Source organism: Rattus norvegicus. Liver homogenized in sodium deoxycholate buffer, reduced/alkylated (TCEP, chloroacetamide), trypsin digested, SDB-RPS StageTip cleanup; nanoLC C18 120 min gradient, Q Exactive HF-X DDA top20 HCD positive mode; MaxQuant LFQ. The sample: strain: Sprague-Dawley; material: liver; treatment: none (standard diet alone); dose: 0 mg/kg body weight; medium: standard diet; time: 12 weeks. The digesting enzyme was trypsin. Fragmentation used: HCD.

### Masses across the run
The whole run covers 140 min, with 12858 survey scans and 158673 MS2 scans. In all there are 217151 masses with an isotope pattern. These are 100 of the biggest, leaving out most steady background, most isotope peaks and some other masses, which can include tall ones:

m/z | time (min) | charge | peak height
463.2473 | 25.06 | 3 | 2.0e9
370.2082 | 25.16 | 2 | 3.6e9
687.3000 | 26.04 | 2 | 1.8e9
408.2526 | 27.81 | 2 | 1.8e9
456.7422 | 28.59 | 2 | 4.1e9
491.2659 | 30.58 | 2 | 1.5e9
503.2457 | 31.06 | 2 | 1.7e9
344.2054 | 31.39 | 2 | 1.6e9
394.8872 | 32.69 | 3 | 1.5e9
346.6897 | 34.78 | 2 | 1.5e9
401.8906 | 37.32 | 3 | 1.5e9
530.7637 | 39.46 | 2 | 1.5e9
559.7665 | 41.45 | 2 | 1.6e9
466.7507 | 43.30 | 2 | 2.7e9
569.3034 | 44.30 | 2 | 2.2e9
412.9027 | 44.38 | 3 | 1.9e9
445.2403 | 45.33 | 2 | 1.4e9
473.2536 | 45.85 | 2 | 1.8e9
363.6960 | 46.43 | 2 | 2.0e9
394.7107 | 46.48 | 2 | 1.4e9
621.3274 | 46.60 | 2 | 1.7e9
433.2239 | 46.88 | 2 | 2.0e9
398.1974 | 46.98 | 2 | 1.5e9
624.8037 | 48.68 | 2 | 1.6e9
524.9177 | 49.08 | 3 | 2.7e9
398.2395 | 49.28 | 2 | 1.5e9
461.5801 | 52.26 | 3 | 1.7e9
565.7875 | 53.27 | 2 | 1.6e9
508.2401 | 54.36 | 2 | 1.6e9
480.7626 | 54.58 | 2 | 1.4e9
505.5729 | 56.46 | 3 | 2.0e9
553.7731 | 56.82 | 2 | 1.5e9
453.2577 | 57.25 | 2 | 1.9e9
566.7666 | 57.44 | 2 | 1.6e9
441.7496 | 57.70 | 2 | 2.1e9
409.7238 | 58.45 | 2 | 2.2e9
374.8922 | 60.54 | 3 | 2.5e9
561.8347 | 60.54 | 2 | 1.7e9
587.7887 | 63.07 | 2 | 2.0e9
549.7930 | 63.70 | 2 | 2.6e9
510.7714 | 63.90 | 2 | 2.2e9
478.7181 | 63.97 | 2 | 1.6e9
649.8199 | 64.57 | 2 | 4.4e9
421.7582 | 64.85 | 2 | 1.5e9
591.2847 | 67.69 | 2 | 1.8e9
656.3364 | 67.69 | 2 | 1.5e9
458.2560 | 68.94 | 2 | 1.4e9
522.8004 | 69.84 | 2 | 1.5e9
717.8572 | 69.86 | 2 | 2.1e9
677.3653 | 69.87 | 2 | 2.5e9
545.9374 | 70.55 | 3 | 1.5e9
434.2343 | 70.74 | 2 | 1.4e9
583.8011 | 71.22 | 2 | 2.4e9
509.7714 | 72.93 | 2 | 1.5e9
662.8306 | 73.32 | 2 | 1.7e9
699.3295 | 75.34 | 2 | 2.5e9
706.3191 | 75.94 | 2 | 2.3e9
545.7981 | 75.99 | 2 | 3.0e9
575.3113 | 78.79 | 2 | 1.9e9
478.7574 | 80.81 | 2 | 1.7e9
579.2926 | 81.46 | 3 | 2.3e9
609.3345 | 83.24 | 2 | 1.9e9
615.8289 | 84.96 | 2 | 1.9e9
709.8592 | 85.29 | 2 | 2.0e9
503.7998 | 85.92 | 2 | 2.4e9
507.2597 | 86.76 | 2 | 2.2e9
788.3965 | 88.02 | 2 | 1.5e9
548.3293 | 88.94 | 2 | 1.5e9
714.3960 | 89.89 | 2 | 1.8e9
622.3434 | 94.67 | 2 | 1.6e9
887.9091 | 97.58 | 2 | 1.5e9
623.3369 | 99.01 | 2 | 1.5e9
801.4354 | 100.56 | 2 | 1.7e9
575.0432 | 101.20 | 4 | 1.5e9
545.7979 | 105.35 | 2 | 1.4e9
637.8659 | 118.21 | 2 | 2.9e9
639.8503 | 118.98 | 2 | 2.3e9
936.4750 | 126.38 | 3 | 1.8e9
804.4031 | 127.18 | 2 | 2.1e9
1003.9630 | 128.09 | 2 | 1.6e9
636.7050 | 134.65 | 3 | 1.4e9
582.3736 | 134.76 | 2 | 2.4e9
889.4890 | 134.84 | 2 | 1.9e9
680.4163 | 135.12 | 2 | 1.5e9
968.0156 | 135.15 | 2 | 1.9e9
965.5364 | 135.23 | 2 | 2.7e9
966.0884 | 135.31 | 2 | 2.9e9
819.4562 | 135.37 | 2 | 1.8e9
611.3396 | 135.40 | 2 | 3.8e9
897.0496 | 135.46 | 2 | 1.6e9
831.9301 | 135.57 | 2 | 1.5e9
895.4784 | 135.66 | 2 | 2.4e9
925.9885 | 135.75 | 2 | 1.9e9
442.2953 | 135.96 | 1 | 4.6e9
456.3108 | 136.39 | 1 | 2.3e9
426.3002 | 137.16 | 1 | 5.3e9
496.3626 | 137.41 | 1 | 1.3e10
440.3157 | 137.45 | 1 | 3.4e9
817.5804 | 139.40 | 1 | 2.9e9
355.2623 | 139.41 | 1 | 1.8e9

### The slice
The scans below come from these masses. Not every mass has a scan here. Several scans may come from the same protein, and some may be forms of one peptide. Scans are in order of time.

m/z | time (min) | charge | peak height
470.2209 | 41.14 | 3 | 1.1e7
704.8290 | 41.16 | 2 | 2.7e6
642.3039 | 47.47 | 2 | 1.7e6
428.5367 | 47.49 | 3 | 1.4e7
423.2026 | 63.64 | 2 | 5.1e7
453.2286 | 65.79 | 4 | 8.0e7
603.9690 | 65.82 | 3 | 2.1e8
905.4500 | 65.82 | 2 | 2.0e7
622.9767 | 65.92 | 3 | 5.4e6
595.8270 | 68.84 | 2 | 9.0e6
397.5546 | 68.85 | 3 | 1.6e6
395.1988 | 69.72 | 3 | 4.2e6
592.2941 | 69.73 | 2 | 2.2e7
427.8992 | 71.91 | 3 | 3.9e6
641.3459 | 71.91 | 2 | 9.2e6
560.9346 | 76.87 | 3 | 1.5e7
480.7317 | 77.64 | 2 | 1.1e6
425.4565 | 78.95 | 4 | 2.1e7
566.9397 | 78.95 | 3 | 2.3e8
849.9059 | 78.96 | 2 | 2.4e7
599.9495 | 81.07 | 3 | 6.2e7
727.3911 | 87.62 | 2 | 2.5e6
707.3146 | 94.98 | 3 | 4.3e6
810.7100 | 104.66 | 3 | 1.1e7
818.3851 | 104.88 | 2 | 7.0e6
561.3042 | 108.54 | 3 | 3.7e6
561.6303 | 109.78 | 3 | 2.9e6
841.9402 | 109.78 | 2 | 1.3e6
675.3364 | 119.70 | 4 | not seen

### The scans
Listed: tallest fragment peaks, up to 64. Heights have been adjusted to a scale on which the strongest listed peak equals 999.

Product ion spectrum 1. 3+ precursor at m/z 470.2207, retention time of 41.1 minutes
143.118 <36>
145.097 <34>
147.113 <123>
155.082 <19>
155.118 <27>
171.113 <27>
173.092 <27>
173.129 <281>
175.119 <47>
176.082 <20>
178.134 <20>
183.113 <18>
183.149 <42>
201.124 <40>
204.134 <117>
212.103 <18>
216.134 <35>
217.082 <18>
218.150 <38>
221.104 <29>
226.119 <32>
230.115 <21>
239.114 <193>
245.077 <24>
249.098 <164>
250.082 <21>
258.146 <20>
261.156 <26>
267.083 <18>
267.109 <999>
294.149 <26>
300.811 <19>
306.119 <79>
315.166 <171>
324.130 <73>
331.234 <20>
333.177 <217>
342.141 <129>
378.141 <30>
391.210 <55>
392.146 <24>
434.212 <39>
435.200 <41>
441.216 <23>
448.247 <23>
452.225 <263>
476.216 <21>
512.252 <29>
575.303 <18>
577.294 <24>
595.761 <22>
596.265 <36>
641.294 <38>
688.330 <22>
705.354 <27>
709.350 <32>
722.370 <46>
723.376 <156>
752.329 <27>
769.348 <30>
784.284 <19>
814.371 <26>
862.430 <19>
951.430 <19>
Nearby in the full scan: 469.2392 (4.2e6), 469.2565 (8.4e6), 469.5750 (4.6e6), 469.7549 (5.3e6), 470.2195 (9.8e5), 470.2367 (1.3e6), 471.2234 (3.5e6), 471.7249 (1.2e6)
Ions assigned: y1 147.113, a2 173.129, b2-H2O 183.113, b2 201.124, y2 261.156, y7(2+) 476.216, y9-H2O(2+) 595.761, y6 814.371, y7 951.430
Match: TVQEHYQDFNK - very likely
From: Cytochrome P450 1A2 (Cyp1a2, P04799)

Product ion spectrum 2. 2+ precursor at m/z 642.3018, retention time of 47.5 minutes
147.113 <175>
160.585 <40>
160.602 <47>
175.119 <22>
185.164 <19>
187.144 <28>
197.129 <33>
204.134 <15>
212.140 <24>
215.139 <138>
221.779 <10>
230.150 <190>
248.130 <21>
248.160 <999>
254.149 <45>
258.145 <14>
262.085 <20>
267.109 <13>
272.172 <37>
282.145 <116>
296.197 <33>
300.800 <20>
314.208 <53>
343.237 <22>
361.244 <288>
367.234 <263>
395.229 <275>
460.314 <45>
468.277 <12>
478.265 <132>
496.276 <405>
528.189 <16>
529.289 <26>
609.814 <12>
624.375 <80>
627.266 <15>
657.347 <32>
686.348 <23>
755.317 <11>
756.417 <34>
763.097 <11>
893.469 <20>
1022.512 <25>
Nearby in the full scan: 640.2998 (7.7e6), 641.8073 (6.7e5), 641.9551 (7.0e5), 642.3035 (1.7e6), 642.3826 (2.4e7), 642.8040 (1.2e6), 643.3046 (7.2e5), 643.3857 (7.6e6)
Ions assigned: y1 175.119, b2 262.085, y2 272.172, b4 528.189, y4 529.289, y5 657.347, b6 755.317, y6 756.417, y7 893.469, y8 1022.512
Match: TC(cam)EHVQAWPR - very likely
From: Cytochrome P450 1A2 (Cyp1a2, P04799)

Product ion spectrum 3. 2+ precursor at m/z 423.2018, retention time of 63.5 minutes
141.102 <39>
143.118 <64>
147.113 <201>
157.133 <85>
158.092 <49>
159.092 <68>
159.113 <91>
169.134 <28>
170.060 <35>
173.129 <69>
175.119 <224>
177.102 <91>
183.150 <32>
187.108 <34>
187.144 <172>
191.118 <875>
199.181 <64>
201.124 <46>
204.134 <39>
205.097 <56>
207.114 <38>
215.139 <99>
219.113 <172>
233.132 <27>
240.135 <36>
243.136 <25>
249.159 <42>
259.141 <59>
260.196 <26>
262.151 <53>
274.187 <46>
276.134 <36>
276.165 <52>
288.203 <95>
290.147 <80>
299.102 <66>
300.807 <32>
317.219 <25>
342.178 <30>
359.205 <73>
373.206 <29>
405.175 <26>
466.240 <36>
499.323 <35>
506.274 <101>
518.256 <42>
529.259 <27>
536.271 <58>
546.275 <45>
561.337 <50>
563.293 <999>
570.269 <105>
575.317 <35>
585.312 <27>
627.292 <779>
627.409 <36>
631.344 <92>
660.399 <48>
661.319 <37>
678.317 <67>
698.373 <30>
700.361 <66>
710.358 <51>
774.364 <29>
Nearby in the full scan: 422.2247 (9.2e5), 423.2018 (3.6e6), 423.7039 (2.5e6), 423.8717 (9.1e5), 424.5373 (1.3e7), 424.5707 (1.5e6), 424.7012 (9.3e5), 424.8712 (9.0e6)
Ions assigned: y1-NH3 158.092, y1 175.119, a2 191.118, b2 219.113, y2-NH3 259.141, b3 276.134, y2 276.165, y3-CH4SO 359.205, y4-CH4SO 506.274, y5-CH4SO 563.293, y4 570.269, y5 627.292, y6-CH4SO 710.358, y6 774.364
Match: AFGFM(ox)TR - near certain
From: Pterin-4-alpha-carbinolamine dehydratase (Pcbd1, P61459)

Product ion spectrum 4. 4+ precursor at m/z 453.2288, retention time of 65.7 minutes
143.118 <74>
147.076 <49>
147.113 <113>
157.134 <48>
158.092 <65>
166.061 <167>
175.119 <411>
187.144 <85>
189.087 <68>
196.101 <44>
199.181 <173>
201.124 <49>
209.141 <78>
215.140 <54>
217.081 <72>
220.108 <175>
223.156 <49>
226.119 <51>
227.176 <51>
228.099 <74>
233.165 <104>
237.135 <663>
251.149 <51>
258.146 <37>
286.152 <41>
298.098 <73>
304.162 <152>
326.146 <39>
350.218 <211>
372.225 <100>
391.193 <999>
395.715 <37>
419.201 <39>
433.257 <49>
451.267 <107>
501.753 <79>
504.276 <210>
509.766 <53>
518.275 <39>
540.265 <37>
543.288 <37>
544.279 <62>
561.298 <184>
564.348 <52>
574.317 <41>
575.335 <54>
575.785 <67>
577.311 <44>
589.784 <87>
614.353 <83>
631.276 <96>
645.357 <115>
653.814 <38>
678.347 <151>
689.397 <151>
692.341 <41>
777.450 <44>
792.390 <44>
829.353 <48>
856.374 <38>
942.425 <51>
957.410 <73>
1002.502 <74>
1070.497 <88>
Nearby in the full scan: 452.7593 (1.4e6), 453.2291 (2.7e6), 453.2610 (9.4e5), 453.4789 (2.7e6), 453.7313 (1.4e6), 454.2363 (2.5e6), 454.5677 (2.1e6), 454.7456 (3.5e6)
Ions assigned: y1-NH3 158.092, y1 175.119, internal IT-CO 187.144, internal ST 189.087, y3(2+) 196.101, internal LS 201.124, a2 209.141, internal IT 215.140, internal SE 217.081, internal HI-CO 223.156, b2 237.135, internal HI 251.149, internal GLS 258.146, y2-H2O 286.152, y2 304.162, internal STH 326.146, b3 350.218, y3 391.193, b4-H2O 433.257, b4 451.267, y4 504.276, b9(2+) 509.766, y5-H2O 543.288, y5 561.298, b5 564.348, b10(2+) 589.784, b12(2+) 653.814
Match: VHITLSTHEC(cam)AGLSER - near certain
From: Pterin-4-alpha-carbinolamine dehydratase (Pcbd1, P61459)

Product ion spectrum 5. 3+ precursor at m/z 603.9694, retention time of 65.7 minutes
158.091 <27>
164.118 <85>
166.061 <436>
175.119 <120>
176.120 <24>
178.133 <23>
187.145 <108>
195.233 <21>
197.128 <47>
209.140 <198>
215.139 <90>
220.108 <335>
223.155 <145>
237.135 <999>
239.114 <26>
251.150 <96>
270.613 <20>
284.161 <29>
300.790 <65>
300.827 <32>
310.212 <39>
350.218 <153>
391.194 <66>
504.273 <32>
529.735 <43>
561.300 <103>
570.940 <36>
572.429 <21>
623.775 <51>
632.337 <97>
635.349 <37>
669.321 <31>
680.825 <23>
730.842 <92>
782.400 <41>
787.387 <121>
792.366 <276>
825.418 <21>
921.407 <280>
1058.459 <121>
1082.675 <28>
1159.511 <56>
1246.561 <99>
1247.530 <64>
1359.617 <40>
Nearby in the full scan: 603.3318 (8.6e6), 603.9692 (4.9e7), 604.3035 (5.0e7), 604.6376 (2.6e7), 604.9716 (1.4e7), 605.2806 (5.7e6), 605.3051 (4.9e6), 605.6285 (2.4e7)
Same neutral mass as scan 4, at another charge and at about the same time. Recurring here: scan 4's b2, b3, y1, y3, y4 and y5.
Ions assigned: y1-NH3 158.091, y1 175.119, internal IT-CO 187.145, internal IT-H2O 197.128, a2 209.140, internal IT 215.139, internal HI-CO 223.155, b2 237.135, internal TH 239.114, internal HI 251.150, b3 350.218, y3 391.194, y4 504.273, y9(2+) 529.735, y5 561.300, y11(2+) 623.775, y6 632.337, y13(2+) 730.842, y14(2+) 787.387, y7 792.366, y8 921.407, y9 1058.459, y10 1159.511, y11 1246.561, y12 1359.617
Match: VHITLSTHEC(cam)AGLSER - near certain
From: Pterin-4-alpha-carbinolamine dehydratase (Pcbd1, P61459)

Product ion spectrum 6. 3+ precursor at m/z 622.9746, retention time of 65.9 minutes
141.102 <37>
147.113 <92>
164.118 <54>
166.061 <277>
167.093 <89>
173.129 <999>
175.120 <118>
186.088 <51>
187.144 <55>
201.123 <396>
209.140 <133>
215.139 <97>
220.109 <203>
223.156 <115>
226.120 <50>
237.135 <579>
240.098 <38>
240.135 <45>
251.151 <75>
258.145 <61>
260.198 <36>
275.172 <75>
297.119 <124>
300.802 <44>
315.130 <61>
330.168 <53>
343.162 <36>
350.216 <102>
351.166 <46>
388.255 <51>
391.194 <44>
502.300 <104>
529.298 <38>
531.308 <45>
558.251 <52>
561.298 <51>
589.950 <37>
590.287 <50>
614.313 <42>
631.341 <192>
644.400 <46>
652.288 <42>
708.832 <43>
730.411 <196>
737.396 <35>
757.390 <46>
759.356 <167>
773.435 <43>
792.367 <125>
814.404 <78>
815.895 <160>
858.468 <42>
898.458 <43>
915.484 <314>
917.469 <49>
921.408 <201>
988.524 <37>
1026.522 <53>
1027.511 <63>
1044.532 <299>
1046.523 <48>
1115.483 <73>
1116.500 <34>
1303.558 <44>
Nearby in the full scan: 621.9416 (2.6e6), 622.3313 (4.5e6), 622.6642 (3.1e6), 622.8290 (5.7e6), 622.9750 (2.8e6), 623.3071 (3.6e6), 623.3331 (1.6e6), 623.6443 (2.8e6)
Compared with scan 5, the neutral mass is about 57.02 Da heavier. The peaks in common include that scan's b2, b3, y1, y3, y5, y7 and y8. Moved by the same mass, divided by the ion's charge: that scan's y9 to 1115.483, y9(2+) to 558.251, y11 to 1303.558, y11(2+) to 652.288, y13(2+) to 759.356.
Ions assigned: y1 175.120, a2 209.140, b2 237.135, internal GLS-H2O 240.135, internal GLS 258.145, internal LSE 330.168, b3 350.216, y3 391.194, y9(2+) 558.251, y5 561.298, y15(3+) 589.950, y15(3+)+i 590.287, y11(2+) 652.288, y12(2+) 708.832, y13(2+) 759.356, y7 792.367, y14(2+) 815.895, y8 921.408, y9 1115.483, y11 1303.558
Match: VHITLSTH(cam)EC(cam)AGLSER - very likely
From: Pterin-4-alpha-carbinolamine dehydratase (Pcbd1, P61459)

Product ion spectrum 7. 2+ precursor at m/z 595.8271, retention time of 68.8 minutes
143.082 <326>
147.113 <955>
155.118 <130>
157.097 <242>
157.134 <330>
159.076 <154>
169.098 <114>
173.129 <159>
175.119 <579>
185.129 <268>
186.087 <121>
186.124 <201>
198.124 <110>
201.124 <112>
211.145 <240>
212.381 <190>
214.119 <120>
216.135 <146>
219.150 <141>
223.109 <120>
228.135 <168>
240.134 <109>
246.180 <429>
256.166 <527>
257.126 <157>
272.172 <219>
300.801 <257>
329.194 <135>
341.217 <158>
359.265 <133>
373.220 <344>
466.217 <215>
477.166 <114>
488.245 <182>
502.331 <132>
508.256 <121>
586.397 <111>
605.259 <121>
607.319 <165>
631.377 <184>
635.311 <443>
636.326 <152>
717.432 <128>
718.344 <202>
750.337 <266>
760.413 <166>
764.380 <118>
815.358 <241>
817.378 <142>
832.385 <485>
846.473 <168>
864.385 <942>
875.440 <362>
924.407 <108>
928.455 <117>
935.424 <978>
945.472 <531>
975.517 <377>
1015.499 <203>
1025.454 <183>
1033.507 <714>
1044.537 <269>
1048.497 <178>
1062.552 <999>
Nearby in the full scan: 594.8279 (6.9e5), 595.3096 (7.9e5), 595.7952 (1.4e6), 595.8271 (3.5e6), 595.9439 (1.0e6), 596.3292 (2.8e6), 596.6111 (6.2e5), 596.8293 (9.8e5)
Ions assigned: y1 147.113, b2-H2O 198.124, b2 216.135, y2 246.180, internal LNL 341.217, y3 359.265, internal SEEM 477.166, y5 586.397, b5 605.259, y6 717.432, b6 718.344, b7-NH3 815.358, b7 832.385, y7 846.473, b8 945.472, y8 975.517, b9 1044.537, y9 1062.552
Match: KSEEMLNLVK - near certain
From: Cytochrome P450 1A2 (Cyp1a2, P04799)

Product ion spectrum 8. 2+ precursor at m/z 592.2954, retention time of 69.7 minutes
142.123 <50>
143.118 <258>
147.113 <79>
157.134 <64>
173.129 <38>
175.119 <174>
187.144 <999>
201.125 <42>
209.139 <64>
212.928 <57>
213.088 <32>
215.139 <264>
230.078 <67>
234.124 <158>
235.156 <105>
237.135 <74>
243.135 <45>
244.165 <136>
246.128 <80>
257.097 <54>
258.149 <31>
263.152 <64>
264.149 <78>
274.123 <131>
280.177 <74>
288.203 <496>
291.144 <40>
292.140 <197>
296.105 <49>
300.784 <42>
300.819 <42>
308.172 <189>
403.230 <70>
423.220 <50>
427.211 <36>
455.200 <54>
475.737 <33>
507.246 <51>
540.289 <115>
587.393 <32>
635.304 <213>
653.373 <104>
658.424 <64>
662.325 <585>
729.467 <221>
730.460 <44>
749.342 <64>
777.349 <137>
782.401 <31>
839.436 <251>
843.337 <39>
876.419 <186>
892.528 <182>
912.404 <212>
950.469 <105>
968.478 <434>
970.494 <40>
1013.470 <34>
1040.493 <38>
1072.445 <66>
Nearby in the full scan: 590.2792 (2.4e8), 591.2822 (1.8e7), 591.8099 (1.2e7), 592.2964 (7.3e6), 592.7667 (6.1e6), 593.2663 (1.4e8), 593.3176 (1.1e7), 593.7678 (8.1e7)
Ions assigned: y1 175.119, a2 187.144, b2 215.139, y2 288.203, y3 403.230, y5 662.325
Match: TLYGSVC(cam)DLR - very likely
From: Tandem C2 domains nuclear protein (Tc2n, Q5M7U8)
Likely co-fragmented peptide: LC(cam)YNPDFEK [z=2] - y1 147.113, b2 274.123, y5 635.304, y6 749.342, y7 912.404, y8 1072.445

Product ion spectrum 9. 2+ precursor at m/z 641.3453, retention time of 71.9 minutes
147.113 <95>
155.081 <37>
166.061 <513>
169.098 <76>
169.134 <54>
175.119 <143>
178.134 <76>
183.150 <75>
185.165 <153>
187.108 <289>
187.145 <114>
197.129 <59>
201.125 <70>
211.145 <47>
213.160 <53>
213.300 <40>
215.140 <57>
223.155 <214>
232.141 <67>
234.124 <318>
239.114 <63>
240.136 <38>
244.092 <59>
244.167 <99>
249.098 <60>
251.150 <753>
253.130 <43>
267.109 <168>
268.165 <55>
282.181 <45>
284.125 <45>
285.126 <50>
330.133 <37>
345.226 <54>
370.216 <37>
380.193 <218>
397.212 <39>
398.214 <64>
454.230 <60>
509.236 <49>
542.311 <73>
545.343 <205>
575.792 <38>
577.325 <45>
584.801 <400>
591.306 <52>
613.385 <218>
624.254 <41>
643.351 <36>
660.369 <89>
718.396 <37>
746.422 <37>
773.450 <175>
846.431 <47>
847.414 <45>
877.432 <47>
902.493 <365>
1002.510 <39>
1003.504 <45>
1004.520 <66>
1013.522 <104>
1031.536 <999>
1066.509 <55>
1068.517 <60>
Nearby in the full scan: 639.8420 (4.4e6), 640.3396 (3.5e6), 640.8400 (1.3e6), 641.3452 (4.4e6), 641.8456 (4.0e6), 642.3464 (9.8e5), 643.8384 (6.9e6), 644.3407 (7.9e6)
Ions assigned: y1 175.119, internal VI-CO 185.165, internal TV 201.125, internal VI 213.160, a2 223.155, y2 232.141, internal HE-CO 239.114, internal HE-H2O 249.098, b2 251.150, internal HE 267.109, y3 345.226, b3 380.193, b4 509.236, y5 545.343, y10-H2O(2+) 575.792, y10(2+) 584.801, y6 660.369, y7 773.450, y8 902.493, y9-H2O 1013.522, y9 1031.536
Match: IHEELDTVIGR - near certain
From: Cytochrome P450 1A2 (Cyp1a2, P04799)

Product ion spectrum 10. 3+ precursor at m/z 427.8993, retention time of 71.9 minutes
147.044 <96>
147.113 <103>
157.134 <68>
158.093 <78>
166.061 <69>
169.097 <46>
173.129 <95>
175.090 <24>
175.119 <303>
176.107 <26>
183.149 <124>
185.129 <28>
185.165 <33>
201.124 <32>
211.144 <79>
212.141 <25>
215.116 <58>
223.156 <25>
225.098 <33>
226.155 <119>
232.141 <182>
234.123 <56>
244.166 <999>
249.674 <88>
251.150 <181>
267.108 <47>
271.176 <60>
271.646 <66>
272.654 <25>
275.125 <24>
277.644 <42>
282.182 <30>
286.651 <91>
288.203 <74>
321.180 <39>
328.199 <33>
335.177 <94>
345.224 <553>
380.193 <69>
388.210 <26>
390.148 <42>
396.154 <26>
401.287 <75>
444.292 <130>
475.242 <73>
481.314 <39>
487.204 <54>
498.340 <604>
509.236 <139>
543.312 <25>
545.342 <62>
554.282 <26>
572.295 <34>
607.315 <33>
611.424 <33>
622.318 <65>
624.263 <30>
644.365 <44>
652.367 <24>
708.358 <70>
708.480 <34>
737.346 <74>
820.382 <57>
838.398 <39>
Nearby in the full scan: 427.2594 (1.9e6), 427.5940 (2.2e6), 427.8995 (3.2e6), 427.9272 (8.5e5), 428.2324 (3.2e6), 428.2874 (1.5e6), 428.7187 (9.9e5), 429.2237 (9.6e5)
Same neutral mass as scan 9, in a different charge state and at about the same time. Recurring here: scan 9's b2, b3, b4, y1, y2, y3 and y5.
Ions assigned: y1-NH3 158.093, y1 175.119, y2-NH3 215.116, a2 223.156, y2 232.141, b2 251.150, y3-NH3 328.199, y3 345.224, b3 380.193, internal HEE 396.154, y4 444.292, internal EELD 487.204, b4 509.236, y5 545.342, b10(2+) 554.282, b5 622.318, b6 737.346, b7-H2O 820.382, b7 838.398
Match: IHEELDTVIGR - near certain
From: Cytochrome P450 1A2 (Cyp1a2, P04799)
Likely co-fragmented peptide: IHHSPPLPILR [z=3] - y2 288.203, b3 388.210, y3 401.287, b4 475.242, y4 498.340, b5 572.295, y5 611.424, y6 708.480

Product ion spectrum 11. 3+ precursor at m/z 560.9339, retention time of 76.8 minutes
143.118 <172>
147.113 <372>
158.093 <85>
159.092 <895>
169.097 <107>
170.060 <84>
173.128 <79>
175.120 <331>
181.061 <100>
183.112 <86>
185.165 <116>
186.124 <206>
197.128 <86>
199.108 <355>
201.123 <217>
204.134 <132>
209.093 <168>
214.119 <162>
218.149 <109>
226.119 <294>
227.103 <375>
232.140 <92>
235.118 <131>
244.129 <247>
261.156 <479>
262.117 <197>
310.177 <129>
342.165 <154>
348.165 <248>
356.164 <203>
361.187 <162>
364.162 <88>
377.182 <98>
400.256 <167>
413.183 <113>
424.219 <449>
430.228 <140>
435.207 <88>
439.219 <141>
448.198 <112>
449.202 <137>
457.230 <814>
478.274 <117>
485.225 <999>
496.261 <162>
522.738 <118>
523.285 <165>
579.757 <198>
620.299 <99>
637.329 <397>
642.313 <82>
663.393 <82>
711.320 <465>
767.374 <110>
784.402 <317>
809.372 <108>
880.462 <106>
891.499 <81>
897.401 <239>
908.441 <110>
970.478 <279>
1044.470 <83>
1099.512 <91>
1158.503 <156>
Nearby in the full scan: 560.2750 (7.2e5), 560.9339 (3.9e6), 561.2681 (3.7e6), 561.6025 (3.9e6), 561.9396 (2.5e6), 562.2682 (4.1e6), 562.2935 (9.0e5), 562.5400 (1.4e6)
Ions assigned: y1 147.113, imm. W 159.092, a2 183.112, internal NV-CO 186.124, internal PE-CO 199.108, internal PE-H2O 209.093, internal NV 214.119, internal PE 227.103, internal HP 235.118, y2-NH3 244.129, y2 261.156, internal FN 262.117, b3 348.165, b6(2+) 356.164, internal FNV 361.187, internal HPE 364.162, internal NVY 377.182, internal PEW 413.183, y3 424.219, internal WFN 448.198, b7(2+) 449.202, a4 457.230, b4 485.225, b8(2+) 522.738, y4 523.285, b9(2+) 579.757, y5-NH3 620.299, y5 637.329, b6 711.320, y6-NH3 767.374, y6 784.402, b7 897.401, y7 970.478, b8 1044.470, y8 1099.512, b9 1158.503
Match: LD(-h2o)HHPEWFNVYNK - very likely
From: Pterin-4-alpha-carbinolamine dehydratase (Pcbd1, P61459)

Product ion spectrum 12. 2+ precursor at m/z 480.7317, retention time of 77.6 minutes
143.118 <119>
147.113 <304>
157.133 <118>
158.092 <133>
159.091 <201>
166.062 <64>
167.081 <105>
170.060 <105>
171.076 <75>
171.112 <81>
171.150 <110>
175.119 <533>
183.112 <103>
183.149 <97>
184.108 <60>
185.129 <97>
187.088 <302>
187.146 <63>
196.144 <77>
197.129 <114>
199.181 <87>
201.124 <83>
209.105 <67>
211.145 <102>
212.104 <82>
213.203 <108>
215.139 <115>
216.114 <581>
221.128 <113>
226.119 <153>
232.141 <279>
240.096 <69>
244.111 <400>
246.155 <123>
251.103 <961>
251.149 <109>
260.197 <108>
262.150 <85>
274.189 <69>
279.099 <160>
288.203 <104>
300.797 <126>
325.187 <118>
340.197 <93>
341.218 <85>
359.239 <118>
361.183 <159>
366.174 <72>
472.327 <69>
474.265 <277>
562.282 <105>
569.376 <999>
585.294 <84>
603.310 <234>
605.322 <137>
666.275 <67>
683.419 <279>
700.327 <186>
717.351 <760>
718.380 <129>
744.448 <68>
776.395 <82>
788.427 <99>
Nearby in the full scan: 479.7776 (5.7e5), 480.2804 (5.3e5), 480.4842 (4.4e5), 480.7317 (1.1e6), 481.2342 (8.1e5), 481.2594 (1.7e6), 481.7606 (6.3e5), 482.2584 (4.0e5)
Ions assigned: y1-NH3 158.092, imm. W 159.091, y1 175.119, a2 216.114, y2 232.141, b2 244.111, y3 361.183, y4 474.265, y5-H2O 585.294, y5 603.310, y6-NH3 700.327, y6 717.351
Match: GWNELEGR - near certain
From: Pterin-4-alpha-carbinolamine dehydratase (Pcbd1, P61459)

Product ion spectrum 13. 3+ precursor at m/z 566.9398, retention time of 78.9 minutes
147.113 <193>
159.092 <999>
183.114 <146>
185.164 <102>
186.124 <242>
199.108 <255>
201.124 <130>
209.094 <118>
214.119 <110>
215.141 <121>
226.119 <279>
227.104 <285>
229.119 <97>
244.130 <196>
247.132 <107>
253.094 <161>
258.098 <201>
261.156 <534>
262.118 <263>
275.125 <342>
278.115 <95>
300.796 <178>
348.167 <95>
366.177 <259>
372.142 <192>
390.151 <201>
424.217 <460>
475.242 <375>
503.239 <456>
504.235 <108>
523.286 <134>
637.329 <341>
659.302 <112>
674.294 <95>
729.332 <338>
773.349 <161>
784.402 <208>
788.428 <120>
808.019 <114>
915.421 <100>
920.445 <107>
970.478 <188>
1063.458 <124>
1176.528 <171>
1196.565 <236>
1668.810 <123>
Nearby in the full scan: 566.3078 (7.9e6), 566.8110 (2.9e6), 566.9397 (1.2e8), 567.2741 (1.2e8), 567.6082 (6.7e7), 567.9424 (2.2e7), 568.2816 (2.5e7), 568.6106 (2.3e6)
Against scan 11, this peptide measures about 18.02 Da heavier. Recurring here: that scan's y1, y2, y3, y4, y5, y6 and y7. Shifted by that mass: scan 11's b3 to 366.177, b4 to 503.239, b6 to 729.332, b7 to 915.421, b9 to 1176.528.
Ions assigned: y1 147.113, imm. W 159.092, internal NV-CO 186.124, internal PE-CO 199.108, a2 201.124, internal NV 214.119, internal PE 227.104, b2 229.119, y2-NH3 244.130, internal HH-CO 247.132, internal DH 253.094, y2 261.156, internal FN 262.118, internal HH 275.125, internal YN 278.115, b3-H2O 348.167, b3 366.177, internal DHH 390.151, y3 424.217, a4 475.242, b4 503.239, y4 523.286, y5 637.329, internal PEWFN 674.294, b6 729.332, y6 784.402, b7 915.421, y7 970.478, b9 1176.528, y9 1196.565
Match: LDHHPEWFNVYNK - near certain
From: Pterin-4-alpha-carbinolamine dehydratase (Pcbd1, P61459)

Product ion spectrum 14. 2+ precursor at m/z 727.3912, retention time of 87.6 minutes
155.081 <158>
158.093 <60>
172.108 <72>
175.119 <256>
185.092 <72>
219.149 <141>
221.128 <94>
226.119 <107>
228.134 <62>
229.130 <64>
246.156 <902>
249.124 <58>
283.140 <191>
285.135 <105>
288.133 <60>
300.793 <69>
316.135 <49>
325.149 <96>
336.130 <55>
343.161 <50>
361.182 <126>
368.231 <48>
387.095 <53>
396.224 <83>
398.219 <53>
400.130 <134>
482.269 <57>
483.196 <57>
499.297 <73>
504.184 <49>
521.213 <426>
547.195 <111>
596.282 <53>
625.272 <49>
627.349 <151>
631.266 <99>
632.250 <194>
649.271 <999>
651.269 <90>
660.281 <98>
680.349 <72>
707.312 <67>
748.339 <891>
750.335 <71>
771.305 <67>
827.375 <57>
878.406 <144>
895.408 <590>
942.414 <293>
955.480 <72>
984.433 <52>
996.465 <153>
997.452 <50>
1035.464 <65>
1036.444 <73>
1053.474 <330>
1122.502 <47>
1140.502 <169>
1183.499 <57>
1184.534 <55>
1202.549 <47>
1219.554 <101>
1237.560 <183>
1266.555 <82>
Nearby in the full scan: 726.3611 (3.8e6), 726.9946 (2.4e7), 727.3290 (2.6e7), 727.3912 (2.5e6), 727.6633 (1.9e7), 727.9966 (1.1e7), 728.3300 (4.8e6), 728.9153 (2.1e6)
Ions assigned: y1-NH3 158.093, y1 175.119, y4-NH3 482.269, y4 499.297, y10(2+) 627.349, b8 955.480
Match: AEERDQLLPNLR - toss-up
From: Pterin-4-alpha-carbinolamine dehydratase (Pcbd1, P61459), if the peptide is right

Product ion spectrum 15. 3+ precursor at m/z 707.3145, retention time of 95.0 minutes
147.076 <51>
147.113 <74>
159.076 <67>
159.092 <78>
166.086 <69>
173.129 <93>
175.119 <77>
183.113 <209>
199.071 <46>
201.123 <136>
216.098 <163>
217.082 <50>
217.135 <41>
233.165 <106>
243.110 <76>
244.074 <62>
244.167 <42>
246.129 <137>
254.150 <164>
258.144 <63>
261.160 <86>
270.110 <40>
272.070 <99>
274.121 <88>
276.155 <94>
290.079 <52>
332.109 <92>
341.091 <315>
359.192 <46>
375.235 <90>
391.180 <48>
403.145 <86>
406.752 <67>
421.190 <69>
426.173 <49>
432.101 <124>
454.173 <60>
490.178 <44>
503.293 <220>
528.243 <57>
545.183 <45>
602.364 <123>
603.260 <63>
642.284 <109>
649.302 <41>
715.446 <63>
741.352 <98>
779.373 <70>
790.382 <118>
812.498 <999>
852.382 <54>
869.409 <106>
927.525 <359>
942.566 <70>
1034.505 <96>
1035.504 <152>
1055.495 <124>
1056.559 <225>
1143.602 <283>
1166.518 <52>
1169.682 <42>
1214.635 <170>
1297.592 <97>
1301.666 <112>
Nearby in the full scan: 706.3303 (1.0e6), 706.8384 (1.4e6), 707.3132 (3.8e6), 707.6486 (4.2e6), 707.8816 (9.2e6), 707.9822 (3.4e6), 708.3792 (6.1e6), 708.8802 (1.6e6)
Ions assigned: y1 147.113, imm. W 159.092, y2-H2O 258.144, b2-H2O 272.070, y2 276.155, b2 290.079, y3 391.180, internal C(cam)IF 421.190, b3-H2O 432.101, y4 528.243, b4-H2O 545.183, y5 642.284, y10(2+) 649.302, y6 741.352, y12(2+) 779.373, y7-NH3 852.382, y7 869.409, y8 1055.495, y9-NH3 1166.518, y10 1297.592
Match: EC(cam)C(cam)IFINQWQVNHDEK - near certain
From: Cytochrome P450 1A2 (Cyp1a2, P04799)
Likely co-fragmented peptide: LSASEDPLVQSLR [z=2] - y1 175.119, b2 201.123, b4 359.192, y3 375.235, y4 503.293, y5 602.364, b6 603.260, y6 715.446, y7 812.498, y8 927.525, y10 1143.602, y11 1214.635, y12 1301.666

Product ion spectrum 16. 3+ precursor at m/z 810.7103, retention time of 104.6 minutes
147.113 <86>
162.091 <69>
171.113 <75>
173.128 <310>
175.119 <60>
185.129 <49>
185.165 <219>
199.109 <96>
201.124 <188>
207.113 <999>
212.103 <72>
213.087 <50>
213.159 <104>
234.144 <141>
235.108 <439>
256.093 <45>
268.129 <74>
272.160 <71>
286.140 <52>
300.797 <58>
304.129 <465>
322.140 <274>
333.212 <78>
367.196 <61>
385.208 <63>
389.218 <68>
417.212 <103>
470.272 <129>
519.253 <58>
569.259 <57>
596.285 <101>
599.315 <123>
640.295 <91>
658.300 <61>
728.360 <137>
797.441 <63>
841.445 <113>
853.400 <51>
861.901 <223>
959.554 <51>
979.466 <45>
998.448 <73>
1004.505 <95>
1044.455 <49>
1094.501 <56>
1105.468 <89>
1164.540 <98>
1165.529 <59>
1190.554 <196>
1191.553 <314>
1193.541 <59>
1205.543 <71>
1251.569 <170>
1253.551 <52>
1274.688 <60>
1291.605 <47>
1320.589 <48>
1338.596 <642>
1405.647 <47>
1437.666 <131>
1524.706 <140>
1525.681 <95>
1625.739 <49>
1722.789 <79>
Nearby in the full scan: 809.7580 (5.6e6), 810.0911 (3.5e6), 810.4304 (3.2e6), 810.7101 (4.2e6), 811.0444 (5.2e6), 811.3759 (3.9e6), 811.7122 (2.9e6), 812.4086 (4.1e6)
Ions assigned: y1 147.113, internal PT-CO 171.113, internal SI-CO 173.128, internal IA 185.129, internal PT 199.109, internal SI 201.124, a2 207.113, internal DP 213.087, y2 234.144, b2 235.108, internal PTS-H2O 268.129, internal SIA 272.160, internal PTS 286.140, b3-H2O 304.129, b3 322.140, y3 333.212, internal PTSV 385.208, b4-H2O 417.212, y4 470.272, y5 599.315, y6 728.360, y7 841.445, y15-NH3(2+) 853.400, y15(2+) 861.901, y18(2+) 998.448, y8 1004.505, y9 1164.540, y10 1251.569, y11-H2O 1320.589, y11 1338.596, y12 1437.666, y13 1524.706, y14 1625.739, y15 1722.789
Match: SFSIASDPTSVSSC(cam)YLEEHVSK - near certain
From: Cytochrome P450 1A2 (Cyp1a2, P04799)

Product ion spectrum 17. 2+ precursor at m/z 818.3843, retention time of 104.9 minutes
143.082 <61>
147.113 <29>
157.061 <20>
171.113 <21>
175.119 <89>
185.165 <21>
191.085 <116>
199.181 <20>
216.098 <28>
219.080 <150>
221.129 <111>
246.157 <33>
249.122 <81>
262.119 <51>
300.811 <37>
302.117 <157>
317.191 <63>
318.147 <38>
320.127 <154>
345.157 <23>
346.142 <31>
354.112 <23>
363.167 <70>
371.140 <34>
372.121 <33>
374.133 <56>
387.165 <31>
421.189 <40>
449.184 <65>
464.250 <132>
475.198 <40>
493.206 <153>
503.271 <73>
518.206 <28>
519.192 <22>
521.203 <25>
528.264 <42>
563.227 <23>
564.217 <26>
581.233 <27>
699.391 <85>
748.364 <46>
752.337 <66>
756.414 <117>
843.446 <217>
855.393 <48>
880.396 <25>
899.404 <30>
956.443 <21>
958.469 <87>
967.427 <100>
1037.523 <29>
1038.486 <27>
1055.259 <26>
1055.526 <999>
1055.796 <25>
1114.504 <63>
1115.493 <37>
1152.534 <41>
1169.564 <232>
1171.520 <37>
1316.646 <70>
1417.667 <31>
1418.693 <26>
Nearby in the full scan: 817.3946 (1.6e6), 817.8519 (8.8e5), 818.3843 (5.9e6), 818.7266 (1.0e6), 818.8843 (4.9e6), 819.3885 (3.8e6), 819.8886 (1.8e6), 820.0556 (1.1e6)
Ions assigned: internal AA 143.082, y1 175.119, a2 191.085, b2 219.080, internal TF-CO 221.129, y2 246.157, internal TF 249.122, internal FN 262.119, b3-H2O 302.117, y3 317.191, b3 320.127, internal TFN-H2O 345.157, internal TFN 363.167, b4-H2O 449.184, y4 503.271, y10(2+) 528.264, b5-H2O 563.227, b5-NH3 564.217, b5 581.233, y6 699.391, y7 756.414, y8 843.446, y9 958.469, y10-H2O 1037.523, y10-NH3 1038.486, y10 1055.526, b11-H2O 1115.493, y11-NH3 1152.534, y11 1169.564, y12 1316.646, y13 1417.667
Match: SMTFNPDSGPVWAAR - near certain
From: Cytochrome P450 1A2 (Cyp1a2, P04799)

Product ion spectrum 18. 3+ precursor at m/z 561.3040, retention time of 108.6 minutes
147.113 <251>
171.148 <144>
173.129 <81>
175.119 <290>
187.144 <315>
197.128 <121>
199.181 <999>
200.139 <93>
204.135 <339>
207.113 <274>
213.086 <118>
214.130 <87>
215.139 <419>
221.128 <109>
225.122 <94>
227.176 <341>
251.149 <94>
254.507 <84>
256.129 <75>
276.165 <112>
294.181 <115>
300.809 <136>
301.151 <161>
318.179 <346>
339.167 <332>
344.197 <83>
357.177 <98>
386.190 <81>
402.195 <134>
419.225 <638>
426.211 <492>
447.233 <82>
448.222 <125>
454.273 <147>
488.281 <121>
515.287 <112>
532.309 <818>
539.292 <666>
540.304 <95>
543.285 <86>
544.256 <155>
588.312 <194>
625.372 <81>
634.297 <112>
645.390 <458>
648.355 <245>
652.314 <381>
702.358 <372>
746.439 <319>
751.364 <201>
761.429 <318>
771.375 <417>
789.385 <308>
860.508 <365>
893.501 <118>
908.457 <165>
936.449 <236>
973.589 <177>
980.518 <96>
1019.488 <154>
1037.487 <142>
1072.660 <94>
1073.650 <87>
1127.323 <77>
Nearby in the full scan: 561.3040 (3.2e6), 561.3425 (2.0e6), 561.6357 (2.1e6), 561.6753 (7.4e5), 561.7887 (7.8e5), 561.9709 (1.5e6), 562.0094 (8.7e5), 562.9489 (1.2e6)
Ions assigned: y1 147.113, internal TL-CO 187.144, internal TL-H2O 197.128, internal LI-CO 199.181, y2 204.135, internal PD 213.086, b2 214.130, internal TL 215.139, internal LI 227.176, y3-NH3 301.151, y3 318.179, b7-H2O(2+) 386.190, y4-NH3 402.195, y4 419.225, b4 426.211, y5-NH3 515.287, y5 532.309, b5 539.292, y6 645.390, b6 702.358, y7 746.439, b7-H2O 771.375, b7 789.385, y8 893.501, a8 908.457, b8 936.449, b9-H2O 1019.488, b9 1037.487
Match: GRPDLYSFTLITNGK - near certain
From: Cytochrome P450 1A2 (Cyp1a2, P04799)

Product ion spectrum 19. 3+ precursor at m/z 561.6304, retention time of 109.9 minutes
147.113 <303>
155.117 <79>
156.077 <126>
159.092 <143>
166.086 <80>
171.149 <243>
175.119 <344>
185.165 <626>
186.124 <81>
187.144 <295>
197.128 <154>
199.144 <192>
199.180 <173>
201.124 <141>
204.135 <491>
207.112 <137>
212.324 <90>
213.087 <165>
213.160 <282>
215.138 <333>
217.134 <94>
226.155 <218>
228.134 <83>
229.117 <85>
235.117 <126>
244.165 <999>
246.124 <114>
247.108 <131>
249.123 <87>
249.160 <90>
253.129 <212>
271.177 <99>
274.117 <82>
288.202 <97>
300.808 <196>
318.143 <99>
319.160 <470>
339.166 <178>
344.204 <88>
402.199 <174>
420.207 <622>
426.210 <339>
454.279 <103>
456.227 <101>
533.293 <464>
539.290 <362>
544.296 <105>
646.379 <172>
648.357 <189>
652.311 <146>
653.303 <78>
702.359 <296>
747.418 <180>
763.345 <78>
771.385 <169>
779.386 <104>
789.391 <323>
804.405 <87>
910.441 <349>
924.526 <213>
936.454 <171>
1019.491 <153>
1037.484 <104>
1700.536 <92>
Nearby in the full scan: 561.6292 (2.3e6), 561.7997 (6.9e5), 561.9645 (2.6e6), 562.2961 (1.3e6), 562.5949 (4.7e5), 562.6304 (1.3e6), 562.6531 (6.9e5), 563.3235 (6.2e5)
Against scan 18, the neutral mass is about 0.98 Da heavier. The peaks in common include scan 18's b4, b5, b6, b7, b8, y1 and y2. Shifted by that mass: scan 18's y3 to 319.160, y4 to 420.207, y5 to 533.293, y6 to 646.379, y7 to 747.418.
Ions assigned: y1 147.113, y2-H2O 186.124, y2 204.135, y3 319.160, y4-H2O 402.199, y4 420.207, b4 426.210, y5 533.293, b5 539.290, y6 646.379, b6 702.359, y7 747.418, b7-H2O 771.385, b7 789.391, b8 936.454, b9-H2O 1019.491
Match: GRPDLYSFTLITN(deam)GK - near certain
From: Cytochrome P450 1A2 (Cyp1a2, P04799)

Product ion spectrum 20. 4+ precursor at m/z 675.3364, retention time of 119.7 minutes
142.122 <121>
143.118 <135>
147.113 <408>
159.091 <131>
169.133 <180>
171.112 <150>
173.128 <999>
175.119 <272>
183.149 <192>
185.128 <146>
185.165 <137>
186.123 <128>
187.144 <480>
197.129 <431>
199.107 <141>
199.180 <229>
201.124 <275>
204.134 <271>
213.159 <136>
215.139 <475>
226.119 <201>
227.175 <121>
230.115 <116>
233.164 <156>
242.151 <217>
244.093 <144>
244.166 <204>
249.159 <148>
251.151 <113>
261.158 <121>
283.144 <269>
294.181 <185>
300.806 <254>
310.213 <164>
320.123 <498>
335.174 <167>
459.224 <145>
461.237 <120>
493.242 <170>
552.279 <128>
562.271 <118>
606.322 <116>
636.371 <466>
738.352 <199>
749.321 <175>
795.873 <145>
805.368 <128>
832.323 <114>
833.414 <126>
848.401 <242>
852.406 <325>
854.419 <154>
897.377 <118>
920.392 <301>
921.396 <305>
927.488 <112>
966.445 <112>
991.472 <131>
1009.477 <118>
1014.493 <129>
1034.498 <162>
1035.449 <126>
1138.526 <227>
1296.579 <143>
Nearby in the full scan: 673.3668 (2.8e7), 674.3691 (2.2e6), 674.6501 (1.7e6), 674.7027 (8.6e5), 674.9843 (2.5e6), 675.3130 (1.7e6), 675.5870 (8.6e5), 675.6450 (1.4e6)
Ions assigned: nothing assigned
Match: unassigned

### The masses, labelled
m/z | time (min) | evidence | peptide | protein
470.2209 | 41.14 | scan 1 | TVQEHYQDFNK | Cyp1a2
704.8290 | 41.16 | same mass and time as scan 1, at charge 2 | TVQEHYQDFNK | Cyp1a2
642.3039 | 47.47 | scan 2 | TC(cam)EHVQAWPR | Cyp1a2
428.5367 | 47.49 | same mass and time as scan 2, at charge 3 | TC(cam)EHVQAWPR | Cyp1a2
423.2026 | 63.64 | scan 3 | AFGFM(ox)TR | Pcbd1
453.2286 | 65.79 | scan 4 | VHITLSTHEC(cam)AGLSER | Pcbd1
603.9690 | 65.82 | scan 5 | VHITLSTHEC(cam)AGLSER | Pcbd1
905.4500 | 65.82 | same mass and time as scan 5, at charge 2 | VHITLSTHEC(cam)AGLSER | Pcbd1
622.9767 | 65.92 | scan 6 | VHITLSTH(cam)EC(cam)AGLSER | Pcbd1
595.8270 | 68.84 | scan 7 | KSEEMLNLVK | Cyp1a2
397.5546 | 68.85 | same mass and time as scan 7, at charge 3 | KSEEMLNLVK | Cyp1a2
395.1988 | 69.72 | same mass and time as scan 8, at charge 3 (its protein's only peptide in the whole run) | TLYGSVC(cam)DLR | Tc2n (rests on one peptide)
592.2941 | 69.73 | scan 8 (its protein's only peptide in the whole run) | TLYGSVC(cam)DLR | Tc2n (rests on one peptide)
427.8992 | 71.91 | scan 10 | IHEELDTVIGR | Cyp1a2
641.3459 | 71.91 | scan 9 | IHEELDTVIGR | Cyp1a2
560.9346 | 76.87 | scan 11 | LD(-h2o)HHPEWFNVYNK | Pcbd1
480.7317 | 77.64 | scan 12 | GWNELEGR | Pcbd1
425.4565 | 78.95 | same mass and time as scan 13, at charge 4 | LDHHPEWFNVYNK | Pcbd1
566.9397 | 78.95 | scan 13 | LDHHPEWFNVYNK | Pcbd1
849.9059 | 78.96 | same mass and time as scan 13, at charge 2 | LDHHPEWFNVYNK | Pcbd1
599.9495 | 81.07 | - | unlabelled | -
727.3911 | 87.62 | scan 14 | AEERDQLLPNLR (uncertain) | Pcbd1, if the peptide is right
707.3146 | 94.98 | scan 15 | EC(cam)C(cam)IFINQWQVNHDEK | Cyp1a2
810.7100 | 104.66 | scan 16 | SFSIASDPTSVSSC(cam)YLEEHVSK | Cyp1a2
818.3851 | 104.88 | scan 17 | SMTFNPDSGPVWAAR | Cyp1a2
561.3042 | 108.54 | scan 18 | GRPDLYSFTLITNGK | Cyp1a2
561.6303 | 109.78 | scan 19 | GRPDLYSFTLITN(deam)GK | Cyp1a2
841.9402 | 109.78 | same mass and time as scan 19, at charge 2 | GRPDLYSFTLITN(deam)GK | Cyp1a2
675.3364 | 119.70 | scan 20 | unlabelled | -

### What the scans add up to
- Scans 1, 2, 7, 9, 10, 15, 16, 17, 18 and 19: 8 peptides of Cytochrome P450 1A2 (Cyp1a2, P04799). These scans cover residues 106-135, 145-166, 211-220, 266-276, 341-351, 402-417 and 501-510 of its 513 residues.
- Scans 3, 4, 5, 6, 11, 12 and 13: 4 peptides of Pterin-4-alpha-carbinolamine dehydratase (Pcbd1, P61459). These scans cover residues 24-31, 46-52 and 60-88 of its 104 residues. Scan 14 may belong here too.